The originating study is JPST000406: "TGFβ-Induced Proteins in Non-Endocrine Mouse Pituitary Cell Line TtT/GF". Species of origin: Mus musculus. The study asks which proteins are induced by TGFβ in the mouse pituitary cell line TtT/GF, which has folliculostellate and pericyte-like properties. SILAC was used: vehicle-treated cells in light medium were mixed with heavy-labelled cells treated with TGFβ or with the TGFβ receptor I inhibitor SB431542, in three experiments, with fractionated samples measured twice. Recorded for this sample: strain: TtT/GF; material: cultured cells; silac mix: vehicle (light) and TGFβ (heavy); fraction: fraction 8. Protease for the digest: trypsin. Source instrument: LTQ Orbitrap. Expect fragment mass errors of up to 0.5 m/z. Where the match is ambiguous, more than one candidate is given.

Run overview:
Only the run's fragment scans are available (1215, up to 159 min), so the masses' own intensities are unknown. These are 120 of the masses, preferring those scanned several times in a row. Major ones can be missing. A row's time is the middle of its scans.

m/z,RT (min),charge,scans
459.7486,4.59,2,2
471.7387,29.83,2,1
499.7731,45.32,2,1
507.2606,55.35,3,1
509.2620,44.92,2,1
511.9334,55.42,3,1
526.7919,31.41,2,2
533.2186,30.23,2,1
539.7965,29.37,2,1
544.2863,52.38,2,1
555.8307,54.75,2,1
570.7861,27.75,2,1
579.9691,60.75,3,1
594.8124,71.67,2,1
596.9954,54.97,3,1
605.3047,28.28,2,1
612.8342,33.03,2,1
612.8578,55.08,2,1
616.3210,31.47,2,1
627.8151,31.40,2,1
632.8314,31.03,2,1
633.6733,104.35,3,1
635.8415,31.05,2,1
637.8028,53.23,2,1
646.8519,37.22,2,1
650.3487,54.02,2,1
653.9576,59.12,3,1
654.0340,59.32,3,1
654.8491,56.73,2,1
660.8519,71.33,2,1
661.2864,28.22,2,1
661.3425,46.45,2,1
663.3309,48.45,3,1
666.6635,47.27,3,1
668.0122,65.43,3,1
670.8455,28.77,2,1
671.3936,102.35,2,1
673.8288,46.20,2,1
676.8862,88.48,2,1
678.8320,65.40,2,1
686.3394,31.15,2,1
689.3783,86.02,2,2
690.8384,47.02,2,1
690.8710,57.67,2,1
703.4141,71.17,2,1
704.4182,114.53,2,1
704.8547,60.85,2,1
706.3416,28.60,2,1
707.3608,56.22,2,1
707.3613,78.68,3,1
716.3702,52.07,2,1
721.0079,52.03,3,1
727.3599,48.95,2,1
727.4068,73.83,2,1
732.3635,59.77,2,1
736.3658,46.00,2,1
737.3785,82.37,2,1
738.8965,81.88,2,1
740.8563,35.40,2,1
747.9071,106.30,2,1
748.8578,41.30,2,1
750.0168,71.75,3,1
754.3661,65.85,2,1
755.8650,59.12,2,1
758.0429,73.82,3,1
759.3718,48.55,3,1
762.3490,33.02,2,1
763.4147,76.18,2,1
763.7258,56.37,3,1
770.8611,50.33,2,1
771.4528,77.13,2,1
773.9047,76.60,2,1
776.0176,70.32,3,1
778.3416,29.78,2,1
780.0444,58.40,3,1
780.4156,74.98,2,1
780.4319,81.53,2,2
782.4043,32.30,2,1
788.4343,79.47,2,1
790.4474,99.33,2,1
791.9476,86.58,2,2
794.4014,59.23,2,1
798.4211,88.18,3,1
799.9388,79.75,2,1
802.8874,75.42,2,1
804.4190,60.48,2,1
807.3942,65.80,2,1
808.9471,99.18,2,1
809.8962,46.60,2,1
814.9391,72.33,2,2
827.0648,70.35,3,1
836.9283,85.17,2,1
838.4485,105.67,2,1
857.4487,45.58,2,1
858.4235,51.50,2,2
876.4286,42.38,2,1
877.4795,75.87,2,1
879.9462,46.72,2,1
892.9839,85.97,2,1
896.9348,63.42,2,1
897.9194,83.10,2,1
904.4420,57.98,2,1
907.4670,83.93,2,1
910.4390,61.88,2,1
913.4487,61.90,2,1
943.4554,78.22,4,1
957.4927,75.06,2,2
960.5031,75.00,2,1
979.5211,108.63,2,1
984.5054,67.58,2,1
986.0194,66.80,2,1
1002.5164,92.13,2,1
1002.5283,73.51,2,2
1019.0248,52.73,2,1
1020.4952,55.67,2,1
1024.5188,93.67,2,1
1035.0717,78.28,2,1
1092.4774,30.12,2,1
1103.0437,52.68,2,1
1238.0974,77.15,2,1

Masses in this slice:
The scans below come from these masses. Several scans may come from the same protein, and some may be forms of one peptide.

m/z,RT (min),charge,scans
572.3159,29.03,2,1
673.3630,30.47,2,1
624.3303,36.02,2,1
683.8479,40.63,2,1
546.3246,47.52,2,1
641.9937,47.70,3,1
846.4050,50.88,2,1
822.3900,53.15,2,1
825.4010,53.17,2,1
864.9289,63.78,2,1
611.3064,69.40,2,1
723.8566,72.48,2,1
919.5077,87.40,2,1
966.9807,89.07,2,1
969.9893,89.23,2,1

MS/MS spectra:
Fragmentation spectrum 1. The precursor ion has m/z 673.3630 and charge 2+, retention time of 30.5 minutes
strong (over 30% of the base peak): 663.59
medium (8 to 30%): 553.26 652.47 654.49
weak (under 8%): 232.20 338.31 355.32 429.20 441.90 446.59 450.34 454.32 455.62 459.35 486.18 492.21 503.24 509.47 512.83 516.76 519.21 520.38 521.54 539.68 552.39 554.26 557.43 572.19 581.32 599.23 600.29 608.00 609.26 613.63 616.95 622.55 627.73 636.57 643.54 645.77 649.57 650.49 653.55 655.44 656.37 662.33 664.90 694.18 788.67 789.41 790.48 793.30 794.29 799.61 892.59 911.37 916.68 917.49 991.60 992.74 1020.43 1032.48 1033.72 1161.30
Likeliest peptide: LAEDGAHVVVSSR[+6.0201] - very strong
Peak identities: 355.32 y3, 429.20 b4, 454.32 y4, 516.76 y10^2, 553.26 y5, 554.26 y5+i, 557.43 b6, 581.32 y11^2, 616.95 y12^2, 652.47 y6, 653.55 y6+i, 694.18 b7, 789.41 y7, 790.48 y7+i, 793.30 b8, 794.29 b8+i, 892.59 b9, 917.49 y9, 991.60 b10, 992.74 b10+i, 1032.48 y10

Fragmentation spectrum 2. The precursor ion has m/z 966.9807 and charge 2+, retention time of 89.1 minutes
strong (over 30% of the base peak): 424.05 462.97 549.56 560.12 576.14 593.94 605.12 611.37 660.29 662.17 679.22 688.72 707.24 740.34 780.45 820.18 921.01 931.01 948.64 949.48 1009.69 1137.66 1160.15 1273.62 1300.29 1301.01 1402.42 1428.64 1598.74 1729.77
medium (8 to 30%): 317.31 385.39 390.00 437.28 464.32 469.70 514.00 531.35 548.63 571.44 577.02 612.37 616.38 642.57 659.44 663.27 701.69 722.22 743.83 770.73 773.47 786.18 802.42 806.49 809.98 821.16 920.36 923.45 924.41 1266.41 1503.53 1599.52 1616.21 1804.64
Likeliest peptide: GSNDMQYQHVIETLIGK - very strong
Peak identities: 317.31 y3, 531.35 y5, 605.12 a6, 660.29 y6, 701.69 b12^2, 773.47 y7, 780.45 y13^2, 1009.69 y9, 1137.66 y10, 1160.15 b10, 1273.62 b11, 1300.29 y11, 1402.42 b12, 1428.64 y12, 1503.53 b13, 1729.77 b15

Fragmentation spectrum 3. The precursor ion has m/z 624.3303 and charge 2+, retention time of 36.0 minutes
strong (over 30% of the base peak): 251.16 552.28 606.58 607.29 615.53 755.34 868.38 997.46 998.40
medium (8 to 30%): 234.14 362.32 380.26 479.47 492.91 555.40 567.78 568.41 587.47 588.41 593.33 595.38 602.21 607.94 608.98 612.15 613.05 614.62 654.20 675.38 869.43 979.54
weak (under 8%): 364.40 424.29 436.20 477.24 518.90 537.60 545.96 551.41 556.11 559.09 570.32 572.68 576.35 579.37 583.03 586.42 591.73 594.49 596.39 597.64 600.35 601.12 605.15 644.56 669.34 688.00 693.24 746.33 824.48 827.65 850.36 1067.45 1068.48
Likeliest peptide: LHELTVMQDR[+6.0201] - very strong
Peak identities: 251.16 b2, 362.32 b3-18, 380.26 b3, 424.29 y3, 555.40 y4, 567.78 y9^2, 576.35 b5-18, 615.53 parent-18^2, 654.20 y5, 675.38 b6-18, 693.24 b6, 755.34 y6, 824.48 b7, 850.36 y7-18, 868.38 y7, 869.43 y7+i, 979.54 y8-18, 997.46 y8, 998.40 y8+i, 1067.45 b9, 1068.48 b9+i

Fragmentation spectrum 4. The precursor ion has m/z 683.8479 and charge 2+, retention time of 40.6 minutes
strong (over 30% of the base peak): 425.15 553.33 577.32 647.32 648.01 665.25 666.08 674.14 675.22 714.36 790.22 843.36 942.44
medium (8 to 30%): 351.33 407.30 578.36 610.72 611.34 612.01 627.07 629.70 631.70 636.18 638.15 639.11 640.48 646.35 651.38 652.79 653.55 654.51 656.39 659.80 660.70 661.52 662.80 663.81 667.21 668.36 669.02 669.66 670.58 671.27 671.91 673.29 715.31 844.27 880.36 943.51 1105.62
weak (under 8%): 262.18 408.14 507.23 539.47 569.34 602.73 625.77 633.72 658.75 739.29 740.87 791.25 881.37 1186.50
Likeliest peptide: NFYVEHPEVAR[+6.0201] - very strong
Peak identities: 262.18 b2, 351.33 y3, 425.15 b3, 507.23 b4-17, 553.33 y9^2, 577.32 y5, 578.36 y5+i, 627.07 y10^2, 636.18 b5-17, 675.22 parent-18^2, 714.36 y6, 715.31 y6+i, 790.22 b6, 791.25 b6+i, 843.36 y7, 844.27 y7+i, 942.44 y8, 943.51 y8+i, 1105.62 y9, 1186.50 b10

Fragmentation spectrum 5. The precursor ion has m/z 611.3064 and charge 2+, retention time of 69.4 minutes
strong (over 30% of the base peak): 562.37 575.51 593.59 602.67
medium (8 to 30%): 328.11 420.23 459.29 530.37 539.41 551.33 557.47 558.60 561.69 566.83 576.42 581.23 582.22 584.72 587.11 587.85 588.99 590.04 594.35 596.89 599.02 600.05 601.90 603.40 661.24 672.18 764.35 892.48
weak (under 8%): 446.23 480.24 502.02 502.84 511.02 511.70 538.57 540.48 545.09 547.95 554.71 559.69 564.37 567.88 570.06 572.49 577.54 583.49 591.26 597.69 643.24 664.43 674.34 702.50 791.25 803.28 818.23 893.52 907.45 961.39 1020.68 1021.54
Likeliest peptide: ISEQFSAMFR[+6.0201] - very strong
Peak identities: 328.11 y2, 459.29 y3, 530.37 y4, 602.67 parent-18^2, 674.34 b6-18, 764.35 y6, 892.48 y7, 893.52 y7+i, 1021.54 y8

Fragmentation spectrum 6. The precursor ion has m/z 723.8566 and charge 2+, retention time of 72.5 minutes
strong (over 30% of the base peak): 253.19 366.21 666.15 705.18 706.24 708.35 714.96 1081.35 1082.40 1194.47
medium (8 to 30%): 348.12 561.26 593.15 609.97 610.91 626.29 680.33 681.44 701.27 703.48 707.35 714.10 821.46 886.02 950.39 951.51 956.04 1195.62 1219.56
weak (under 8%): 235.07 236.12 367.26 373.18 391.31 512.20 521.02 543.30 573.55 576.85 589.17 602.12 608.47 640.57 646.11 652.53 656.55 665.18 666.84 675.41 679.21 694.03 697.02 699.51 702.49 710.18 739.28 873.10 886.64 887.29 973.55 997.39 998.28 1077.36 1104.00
Likeliest peptide: DHIMEIFSTYGK[+6.0201] - very strong
Peak identities: 235.07 b2-18, 253.19 b2, 348.12 b3-18, 366.21 b3, 367.26 b3+i, 373.18 y3, 543.30 y5-18, 561.26 y5, 626.29 b5, 666.15 y11^2, 708.35 y6, 714.96 parent-18^2, 739.28 b6, 821.46 y7, 950.39 y8, 951.51 y8+i, 973.55 b8, 1081.35 y9, 1082.40 y9+i, 1194.47 y10, 1195.62 y10+i, 1219.56 b10-18

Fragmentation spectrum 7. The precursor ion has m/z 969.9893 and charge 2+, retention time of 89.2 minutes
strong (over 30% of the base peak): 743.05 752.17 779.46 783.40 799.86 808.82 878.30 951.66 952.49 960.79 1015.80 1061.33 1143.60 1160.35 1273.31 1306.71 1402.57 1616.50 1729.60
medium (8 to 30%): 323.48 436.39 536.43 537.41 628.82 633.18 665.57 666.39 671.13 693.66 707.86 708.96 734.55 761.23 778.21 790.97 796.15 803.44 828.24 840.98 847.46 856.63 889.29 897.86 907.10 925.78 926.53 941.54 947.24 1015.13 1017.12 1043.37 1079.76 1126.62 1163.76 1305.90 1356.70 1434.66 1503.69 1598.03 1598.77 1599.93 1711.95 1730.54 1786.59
Against scan 2, this peptide measures about 6.02 Da heavier. The peaks in common include scan 2's b10, b11, b12, b13 and b15. Shifted by that mass: scan 2's y5 to 537.41, y6 to 666.39, y7 to 779.46, y9 to 1015.80, y10 to 1143.60.
Likeliest peptide: GSNDMQYQHVIETLIGK[+6.0201] - very strong
Peak identities: 436.39 y4, 537.41 y5, 633.18 b6, 666.39 y6, 708.96 y12-18^2, 752.17 b13^2, 778.21 b7-18, 779.46 y7, 783.40 y13^2, 796.15 b7, 808.82 b14^2, 840.98 y14^2, 878.30 y8, 897.86 y15^2, 907.10 b8-17, 941.54 y16^2, 960.79 parent-18^2, 1015.80 y9, 1043.37 b9-18, 1061.33 b9, 1126.62 y10-17, 1143.60 y10, 1160.35 b10, 1273.31 b11, 1306.71 y11, 1402.57 b12, 1434.66 y12, 1503.69 b13, 1616.50 b14, 1729.60 b15, 1730.54 b15+i, 1786.59 b16

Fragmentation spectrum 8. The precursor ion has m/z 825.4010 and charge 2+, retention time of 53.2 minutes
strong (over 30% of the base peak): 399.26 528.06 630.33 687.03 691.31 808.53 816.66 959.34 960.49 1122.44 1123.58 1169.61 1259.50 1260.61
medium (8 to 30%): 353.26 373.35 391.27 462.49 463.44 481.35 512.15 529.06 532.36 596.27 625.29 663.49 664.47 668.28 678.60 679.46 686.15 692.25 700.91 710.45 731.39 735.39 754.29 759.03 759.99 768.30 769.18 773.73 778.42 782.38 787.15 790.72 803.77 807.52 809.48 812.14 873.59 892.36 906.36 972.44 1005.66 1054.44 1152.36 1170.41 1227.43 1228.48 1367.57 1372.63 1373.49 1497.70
Likeliest peptide: NYLHYSLYDQAEK[+6.0201] - very strong
Peak identities: 353.26 y3, 391.27 b3, 481.35 y4, 528.06 b4, 529.06 b4+i, 596.27 y5, 630.33 y10^2, 687.03 y11^2, 691.31 b5, 768.30 y12^2, 778.42 b6, 816.66 parent-18^2, 959.34 y8, 960.49 y8+i, 1054.44 b8, 1122.44 y9, 1123.58 y9+i, 1152.36 b9-17, 1169.61 b9, 1259.50 y10, 1260.61 y10+i, 1372.63 y11, 1373.49 y11+i, 1497.70 b12

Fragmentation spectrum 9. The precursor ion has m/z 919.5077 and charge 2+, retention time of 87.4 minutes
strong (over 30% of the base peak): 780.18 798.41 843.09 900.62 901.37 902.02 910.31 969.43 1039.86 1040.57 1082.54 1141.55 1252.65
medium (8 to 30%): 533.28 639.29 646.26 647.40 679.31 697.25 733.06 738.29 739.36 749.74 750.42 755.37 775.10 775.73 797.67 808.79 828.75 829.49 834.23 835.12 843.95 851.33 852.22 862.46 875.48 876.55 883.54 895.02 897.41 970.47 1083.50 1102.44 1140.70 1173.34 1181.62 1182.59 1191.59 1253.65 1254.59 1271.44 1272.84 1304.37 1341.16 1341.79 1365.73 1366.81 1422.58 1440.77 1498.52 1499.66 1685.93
Likeliest peptide: NPSVVSLTPSTFNELVK[+6.0201] - very strong
Peak identities: 679.31 b7-18, 697.25 b7, 755.37 y6, 798.41 b8, 862.46 y16^2, 910.31 parent-18^2, 1040.57 y9, 1141.55 y10, 1341.79 y12, 1440.77 y13, 1685.93 b16

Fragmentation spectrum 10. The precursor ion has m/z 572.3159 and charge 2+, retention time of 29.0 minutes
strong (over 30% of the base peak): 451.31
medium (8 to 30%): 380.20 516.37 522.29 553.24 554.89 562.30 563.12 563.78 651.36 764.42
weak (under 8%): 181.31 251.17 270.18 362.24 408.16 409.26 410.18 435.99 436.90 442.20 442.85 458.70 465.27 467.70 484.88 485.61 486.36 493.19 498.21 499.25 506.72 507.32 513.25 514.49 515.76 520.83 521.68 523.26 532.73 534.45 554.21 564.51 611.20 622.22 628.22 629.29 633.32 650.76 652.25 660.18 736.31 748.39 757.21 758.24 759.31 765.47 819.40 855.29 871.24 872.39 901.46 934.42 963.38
Likeliest peptide: LEHLENQVR[+6.0201] - very strong
Peak identities: 362.24 b3-18, 380.20 b3, 408.16 y3, 451.31 y7^2, 493.19 b4, 515.76 y8^2, 522.29 y4, 523.26 y4+i, 563.12 parent-18^2, 622.22 b5, 633.32 y5-18, 651.36 y5, 652.25 y5+i, 736.31 b6, 764.42 y6, 765.47 y6+i, 901.46 y7, 963.38 b8

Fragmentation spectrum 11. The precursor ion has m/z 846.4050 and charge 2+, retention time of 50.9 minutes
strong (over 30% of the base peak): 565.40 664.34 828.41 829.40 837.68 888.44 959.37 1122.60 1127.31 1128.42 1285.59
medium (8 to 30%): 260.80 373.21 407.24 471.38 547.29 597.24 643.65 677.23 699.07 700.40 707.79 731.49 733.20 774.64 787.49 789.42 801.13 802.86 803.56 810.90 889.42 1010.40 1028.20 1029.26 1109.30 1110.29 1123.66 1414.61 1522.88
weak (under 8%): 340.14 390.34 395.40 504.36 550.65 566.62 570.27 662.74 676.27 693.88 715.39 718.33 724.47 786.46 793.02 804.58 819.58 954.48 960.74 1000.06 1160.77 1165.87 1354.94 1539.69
Likeliest peptide: NYEYYASHVPESVK[+6.0201] - very strong
Peak identities: 407.24 b3, 471.38 y9-18^2, 547.29 y5-18, 565.40 y5, 570.27 b4, 643.65 y11^2, 664.34 y6, 677.23 b11^2, 699.07 y12-18^2, 707.79 y12^2, 715.39 b5-18, 733.20 b5, 789.42 y13^2, 837.68 parent-18^2, 888.44 y8, 889.42 y8+i, 959.37 y9, 1010.40 b8-18, 1028.20 b8, 1029.26 b8+i, 1109.30 b9-18, 1110.29 b9-17, 1122.60 y10, 1123.66 y10+i, 1127.31 b9, 1128.42 b9+i, 1285.59 y11, 1414.61 y12, 1539.69 b13

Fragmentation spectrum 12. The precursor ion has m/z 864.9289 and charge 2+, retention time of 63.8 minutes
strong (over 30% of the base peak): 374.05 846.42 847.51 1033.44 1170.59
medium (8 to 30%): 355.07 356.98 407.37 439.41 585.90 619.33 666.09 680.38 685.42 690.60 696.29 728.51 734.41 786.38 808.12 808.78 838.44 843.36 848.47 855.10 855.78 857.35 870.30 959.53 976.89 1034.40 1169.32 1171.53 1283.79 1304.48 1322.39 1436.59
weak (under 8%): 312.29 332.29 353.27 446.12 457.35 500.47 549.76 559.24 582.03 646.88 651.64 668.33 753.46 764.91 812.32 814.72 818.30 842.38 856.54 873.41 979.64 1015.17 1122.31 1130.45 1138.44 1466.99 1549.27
Likeliest peptide: IC[+57.0215]GDIHGQYYDLLR[+6.0201] - very strong
Peak identities: 407.37 y3, 446.12 b4, 559.24 b5, 585.90 y9^2, 685.42 y5, 696.29 b6, 728.51 y12^2, 753.46 b7, 848.47 y6, 855.78 parent-18^2, 959.53 y7-17, 1033.44 y8, 1034.40 y8+i, 1170.59 y9, 1171.53 y9+i, 1283.79 y10, 1304.48 b11-18

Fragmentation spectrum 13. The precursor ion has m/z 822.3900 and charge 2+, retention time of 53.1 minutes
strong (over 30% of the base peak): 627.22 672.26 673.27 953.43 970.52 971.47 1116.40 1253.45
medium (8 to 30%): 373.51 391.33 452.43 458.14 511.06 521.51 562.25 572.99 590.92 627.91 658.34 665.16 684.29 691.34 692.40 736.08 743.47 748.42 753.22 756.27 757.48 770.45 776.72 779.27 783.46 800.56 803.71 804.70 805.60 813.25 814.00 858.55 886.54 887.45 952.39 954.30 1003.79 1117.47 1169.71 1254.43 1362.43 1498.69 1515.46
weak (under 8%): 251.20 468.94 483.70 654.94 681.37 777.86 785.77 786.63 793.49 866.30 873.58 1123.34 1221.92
Compared with scan 8, the neutral mass is about 6.02 Da lighter. Shared peaks include that scan's b3, b5 and b9. Shifted by that mass, divided by the ion's charge: that scan's y8 to 953.43, y9 to 1116.40, y10 to 1253.45, y10^2 to 627.22.
Likeliest peptide: NYLHYSLYDQAEK - very strong
Peak identities: 391.33 b3, 458.14 y4-17, 511.06 b4-17, 627.22 y10^2, 691.34 b5, 692.40 b5+i, 753.22 y6, 813.25 parent-18^2, 866.30 y7, 873.58 b7-18, 953.43 y8, 954.30 y8+i, 1116.40 y9, 1117.47 y9+i, 1169.71 b9, 1253.45 y10, 1254.43 y10+i

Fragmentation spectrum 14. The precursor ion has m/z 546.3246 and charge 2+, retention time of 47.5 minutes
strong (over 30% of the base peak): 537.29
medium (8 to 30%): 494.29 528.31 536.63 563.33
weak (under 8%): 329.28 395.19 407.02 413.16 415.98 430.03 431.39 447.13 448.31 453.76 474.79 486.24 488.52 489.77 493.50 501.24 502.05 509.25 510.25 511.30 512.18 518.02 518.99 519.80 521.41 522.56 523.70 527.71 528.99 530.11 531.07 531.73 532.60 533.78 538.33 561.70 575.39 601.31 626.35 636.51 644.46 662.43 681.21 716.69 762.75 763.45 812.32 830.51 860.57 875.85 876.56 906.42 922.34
Likeliest peptide: QSLTVDPVVK[+6.0201] - very strong
Peak identities: 413.16 b4-17, 448.31 y4, 501.24 a5, 512.18 b5-17, 537.29 parent-18^2, 563.33 y5, 626.35 b6-18, 662.43 y6, 763.45 y7, 876.56 y8

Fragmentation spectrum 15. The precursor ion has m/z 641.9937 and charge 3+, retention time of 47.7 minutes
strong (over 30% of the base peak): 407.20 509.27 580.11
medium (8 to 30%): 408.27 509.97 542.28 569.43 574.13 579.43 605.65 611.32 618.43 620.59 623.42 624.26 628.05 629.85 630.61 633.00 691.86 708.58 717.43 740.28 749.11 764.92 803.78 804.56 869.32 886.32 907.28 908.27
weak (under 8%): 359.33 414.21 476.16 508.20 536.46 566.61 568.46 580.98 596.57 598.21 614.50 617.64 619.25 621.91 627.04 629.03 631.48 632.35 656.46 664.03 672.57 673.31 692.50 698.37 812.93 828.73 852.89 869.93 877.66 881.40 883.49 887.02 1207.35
Likeliest peptide: ADLQNHLDTAQHALQDK[+6.0201] - very strong
Peak identities: 359.33 y6^2, 509.27 y4, 542.28 b5, 580.11 y5 or y15^3, 618.43 y16^3, 623.42 y11^2, 691.86 y12^2, 708.58 b13^2, 717.43 y6, 749.11 y13^2, 764.92 b14^2, 812.93 y14^2, 869.32 y15^2, 886.32 b16^2, 907.28 b8, 908.27 b8+i, 1207.35 b11

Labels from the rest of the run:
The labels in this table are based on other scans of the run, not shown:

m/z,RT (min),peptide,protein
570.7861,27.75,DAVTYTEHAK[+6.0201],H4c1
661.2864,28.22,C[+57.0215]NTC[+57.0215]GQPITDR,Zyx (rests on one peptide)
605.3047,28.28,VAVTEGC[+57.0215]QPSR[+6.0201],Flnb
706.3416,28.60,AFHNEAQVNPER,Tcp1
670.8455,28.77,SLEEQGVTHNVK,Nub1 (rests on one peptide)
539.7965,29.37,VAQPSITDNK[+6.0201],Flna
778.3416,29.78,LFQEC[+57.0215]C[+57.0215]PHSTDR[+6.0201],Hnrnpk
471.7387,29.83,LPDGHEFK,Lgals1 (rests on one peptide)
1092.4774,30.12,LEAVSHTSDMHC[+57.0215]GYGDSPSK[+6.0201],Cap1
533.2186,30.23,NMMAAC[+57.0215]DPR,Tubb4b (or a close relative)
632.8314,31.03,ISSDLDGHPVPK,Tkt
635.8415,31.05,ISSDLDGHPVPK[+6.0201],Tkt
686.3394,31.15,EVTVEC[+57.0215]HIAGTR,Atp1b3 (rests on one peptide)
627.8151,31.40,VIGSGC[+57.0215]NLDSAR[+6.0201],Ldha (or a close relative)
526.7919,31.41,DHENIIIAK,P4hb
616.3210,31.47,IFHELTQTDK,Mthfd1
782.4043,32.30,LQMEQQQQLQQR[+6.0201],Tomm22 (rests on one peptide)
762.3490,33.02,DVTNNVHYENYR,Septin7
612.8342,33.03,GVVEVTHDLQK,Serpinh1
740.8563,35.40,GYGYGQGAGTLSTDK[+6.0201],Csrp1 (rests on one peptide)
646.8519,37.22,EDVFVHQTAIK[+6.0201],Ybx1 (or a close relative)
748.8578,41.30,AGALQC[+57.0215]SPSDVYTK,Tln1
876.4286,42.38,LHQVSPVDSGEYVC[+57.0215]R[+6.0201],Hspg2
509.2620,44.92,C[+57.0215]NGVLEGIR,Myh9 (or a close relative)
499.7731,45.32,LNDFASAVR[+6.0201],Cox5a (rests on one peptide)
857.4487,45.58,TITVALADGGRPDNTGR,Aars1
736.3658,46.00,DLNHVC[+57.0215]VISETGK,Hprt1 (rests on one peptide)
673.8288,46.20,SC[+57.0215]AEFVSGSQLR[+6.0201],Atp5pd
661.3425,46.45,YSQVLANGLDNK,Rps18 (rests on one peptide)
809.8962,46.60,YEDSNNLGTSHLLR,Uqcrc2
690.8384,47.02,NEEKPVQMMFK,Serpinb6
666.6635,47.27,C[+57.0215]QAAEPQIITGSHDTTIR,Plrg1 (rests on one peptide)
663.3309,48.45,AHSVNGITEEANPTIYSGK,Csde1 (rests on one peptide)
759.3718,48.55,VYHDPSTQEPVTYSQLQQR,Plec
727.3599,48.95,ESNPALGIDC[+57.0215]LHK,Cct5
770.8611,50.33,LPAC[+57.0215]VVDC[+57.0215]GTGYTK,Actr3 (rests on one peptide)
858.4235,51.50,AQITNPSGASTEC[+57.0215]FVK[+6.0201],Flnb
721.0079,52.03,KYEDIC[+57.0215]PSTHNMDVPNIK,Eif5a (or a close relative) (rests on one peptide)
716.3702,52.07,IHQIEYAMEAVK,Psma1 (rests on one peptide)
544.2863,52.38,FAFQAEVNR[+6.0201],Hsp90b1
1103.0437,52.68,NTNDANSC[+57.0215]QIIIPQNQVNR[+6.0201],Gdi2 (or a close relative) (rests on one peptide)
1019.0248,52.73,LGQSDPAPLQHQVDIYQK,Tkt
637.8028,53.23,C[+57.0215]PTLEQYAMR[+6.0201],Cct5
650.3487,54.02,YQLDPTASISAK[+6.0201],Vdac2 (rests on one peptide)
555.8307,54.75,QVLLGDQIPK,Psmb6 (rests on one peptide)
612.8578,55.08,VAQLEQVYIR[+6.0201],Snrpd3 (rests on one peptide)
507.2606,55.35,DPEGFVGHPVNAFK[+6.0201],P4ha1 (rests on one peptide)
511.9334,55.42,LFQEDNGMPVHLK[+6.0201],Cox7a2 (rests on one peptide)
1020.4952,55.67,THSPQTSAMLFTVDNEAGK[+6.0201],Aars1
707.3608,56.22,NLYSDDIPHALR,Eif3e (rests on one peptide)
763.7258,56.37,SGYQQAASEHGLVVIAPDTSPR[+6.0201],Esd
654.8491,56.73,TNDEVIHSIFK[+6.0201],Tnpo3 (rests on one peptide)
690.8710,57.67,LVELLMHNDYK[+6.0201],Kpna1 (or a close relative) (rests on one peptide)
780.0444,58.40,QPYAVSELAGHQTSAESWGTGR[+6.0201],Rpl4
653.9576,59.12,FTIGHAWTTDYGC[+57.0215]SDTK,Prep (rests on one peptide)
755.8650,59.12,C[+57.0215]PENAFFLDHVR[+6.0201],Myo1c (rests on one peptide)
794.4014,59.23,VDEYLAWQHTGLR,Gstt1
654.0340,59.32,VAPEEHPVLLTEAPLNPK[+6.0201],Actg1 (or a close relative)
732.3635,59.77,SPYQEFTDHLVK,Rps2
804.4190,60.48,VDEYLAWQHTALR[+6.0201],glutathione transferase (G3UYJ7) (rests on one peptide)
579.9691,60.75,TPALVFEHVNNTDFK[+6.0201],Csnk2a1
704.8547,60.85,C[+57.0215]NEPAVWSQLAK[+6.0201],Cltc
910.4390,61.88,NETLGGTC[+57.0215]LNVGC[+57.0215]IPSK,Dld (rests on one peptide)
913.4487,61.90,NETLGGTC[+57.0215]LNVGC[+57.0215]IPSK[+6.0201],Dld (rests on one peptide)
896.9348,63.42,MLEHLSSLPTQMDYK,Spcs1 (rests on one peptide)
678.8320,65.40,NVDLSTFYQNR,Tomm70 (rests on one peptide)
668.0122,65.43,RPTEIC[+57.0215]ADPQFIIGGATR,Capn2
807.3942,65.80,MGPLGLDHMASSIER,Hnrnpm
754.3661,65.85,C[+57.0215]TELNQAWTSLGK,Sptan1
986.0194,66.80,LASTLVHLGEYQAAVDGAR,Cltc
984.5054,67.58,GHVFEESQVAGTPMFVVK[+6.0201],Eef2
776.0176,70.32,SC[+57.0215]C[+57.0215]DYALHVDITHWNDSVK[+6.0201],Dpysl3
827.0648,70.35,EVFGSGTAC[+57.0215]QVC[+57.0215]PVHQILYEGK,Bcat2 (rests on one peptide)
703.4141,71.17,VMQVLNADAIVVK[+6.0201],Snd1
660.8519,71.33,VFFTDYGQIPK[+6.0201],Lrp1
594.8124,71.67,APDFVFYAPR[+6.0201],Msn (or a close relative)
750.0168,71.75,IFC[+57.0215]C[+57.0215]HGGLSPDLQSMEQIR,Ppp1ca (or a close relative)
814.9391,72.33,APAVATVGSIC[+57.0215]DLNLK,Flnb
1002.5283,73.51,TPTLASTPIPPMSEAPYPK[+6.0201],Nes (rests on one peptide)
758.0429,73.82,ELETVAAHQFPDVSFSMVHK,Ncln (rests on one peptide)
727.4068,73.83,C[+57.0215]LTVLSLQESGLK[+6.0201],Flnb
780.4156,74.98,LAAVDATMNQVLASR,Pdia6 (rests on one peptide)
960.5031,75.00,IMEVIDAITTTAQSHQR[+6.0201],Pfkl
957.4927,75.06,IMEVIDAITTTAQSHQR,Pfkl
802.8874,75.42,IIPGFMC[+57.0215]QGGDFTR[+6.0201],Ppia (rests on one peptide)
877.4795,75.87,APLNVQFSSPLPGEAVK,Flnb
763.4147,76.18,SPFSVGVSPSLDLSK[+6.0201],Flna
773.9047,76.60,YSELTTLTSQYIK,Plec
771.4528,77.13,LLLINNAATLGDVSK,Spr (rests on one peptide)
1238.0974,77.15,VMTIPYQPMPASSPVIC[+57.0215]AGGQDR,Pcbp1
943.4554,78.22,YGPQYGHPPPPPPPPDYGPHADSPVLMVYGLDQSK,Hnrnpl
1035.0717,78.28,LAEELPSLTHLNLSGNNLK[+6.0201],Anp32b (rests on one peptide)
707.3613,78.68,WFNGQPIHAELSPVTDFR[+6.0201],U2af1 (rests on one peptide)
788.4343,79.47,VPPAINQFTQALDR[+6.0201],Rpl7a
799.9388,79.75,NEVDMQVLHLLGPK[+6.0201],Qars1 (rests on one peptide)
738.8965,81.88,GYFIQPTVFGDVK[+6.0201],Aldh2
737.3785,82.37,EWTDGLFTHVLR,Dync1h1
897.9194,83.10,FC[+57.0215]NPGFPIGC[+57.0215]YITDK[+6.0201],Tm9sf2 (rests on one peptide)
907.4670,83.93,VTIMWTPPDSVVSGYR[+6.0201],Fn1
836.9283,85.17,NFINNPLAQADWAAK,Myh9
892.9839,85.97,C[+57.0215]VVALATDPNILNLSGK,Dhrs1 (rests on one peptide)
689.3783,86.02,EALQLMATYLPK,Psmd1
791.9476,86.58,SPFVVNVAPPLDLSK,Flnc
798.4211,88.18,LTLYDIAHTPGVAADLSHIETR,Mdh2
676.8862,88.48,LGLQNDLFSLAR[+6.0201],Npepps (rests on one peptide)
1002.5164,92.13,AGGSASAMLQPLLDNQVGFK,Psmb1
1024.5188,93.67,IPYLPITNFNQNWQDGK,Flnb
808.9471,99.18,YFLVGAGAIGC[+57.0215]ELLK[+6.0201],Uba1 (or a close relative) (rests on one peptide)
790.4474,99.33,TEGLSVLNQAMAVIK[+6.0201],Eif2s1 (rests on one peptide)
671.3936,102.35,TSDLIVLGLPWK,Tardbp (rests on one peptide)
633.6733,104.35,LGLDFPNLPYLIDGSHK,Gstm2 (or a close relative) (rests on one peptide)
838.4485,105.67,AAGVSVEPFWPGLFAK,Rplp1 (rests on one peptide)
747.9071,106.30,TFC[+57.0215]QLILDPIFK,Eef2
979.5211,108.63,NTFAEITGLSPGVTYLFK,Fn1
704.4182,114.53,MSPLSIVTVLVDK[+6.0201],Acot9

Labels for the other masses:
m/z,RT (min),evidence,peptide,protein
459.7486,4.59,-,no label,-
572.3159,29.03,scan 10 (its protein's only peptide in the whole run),LEHLENQVR[+6.0201],Bri3bp (rests on one peptide)
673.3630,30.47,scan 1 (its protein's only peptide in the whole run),LAEDGAHVVVSSR[+6.0201],Dhrs4 (rests on one peptide)
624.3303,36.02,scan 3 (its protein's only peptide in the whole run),LHELTVMQDR[+6.0201],Kif5b (rests on one peptide)
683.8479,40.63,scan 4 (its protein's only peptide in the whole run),NFYVEHPEVAR[+6.0201],Ddx17 (rests on one peptide)
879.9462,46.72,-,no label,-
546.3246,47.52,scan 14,QSLTVDPVVK[+6.0201],Hspa4
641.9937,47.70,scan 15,ADLQNHLDTAQHALQDK[+6.0201],Eea1
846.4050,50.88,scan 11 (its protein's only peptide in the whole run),NYEYYASHVPESVK[+6.0201],Bpnt1 (rests on one peptide)
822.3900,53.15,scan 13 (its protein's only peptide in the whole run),NYLHYSLYDQAEK,Psmd3 (rests on one peptide)
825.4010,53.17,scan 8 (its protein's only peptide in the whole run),NYLHYSLYDQAEK[+6.0201],Psmd3 (rests on one peptide)
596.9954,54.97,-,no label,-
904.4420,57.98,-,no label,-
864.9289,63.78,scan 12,IC[+57.0215]GDIHGQYYDLLR[+6.0201],Ppp1ca (or a close relative)
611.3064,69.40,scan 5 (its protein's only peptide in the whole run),ISEQFSAMFR[+6.0201],Tubb6 (rests on one peptide)
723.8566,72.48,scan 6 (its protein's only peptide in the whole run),DHIMEIFSTYGK[+6.0201],Rnps1 (rests on one peptide)
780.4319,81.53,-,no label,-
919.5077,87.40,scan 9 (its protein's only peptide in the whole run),NPSVVSLTPSTFNELVK[+6.0201],Dnajc10 (rests on one peptide)
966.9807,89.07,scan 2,GSNDMQYQHVIETLIGK,Cct5
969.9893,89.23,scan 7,GSNDMQYQHVIETLIGK[+6.0201],Cct5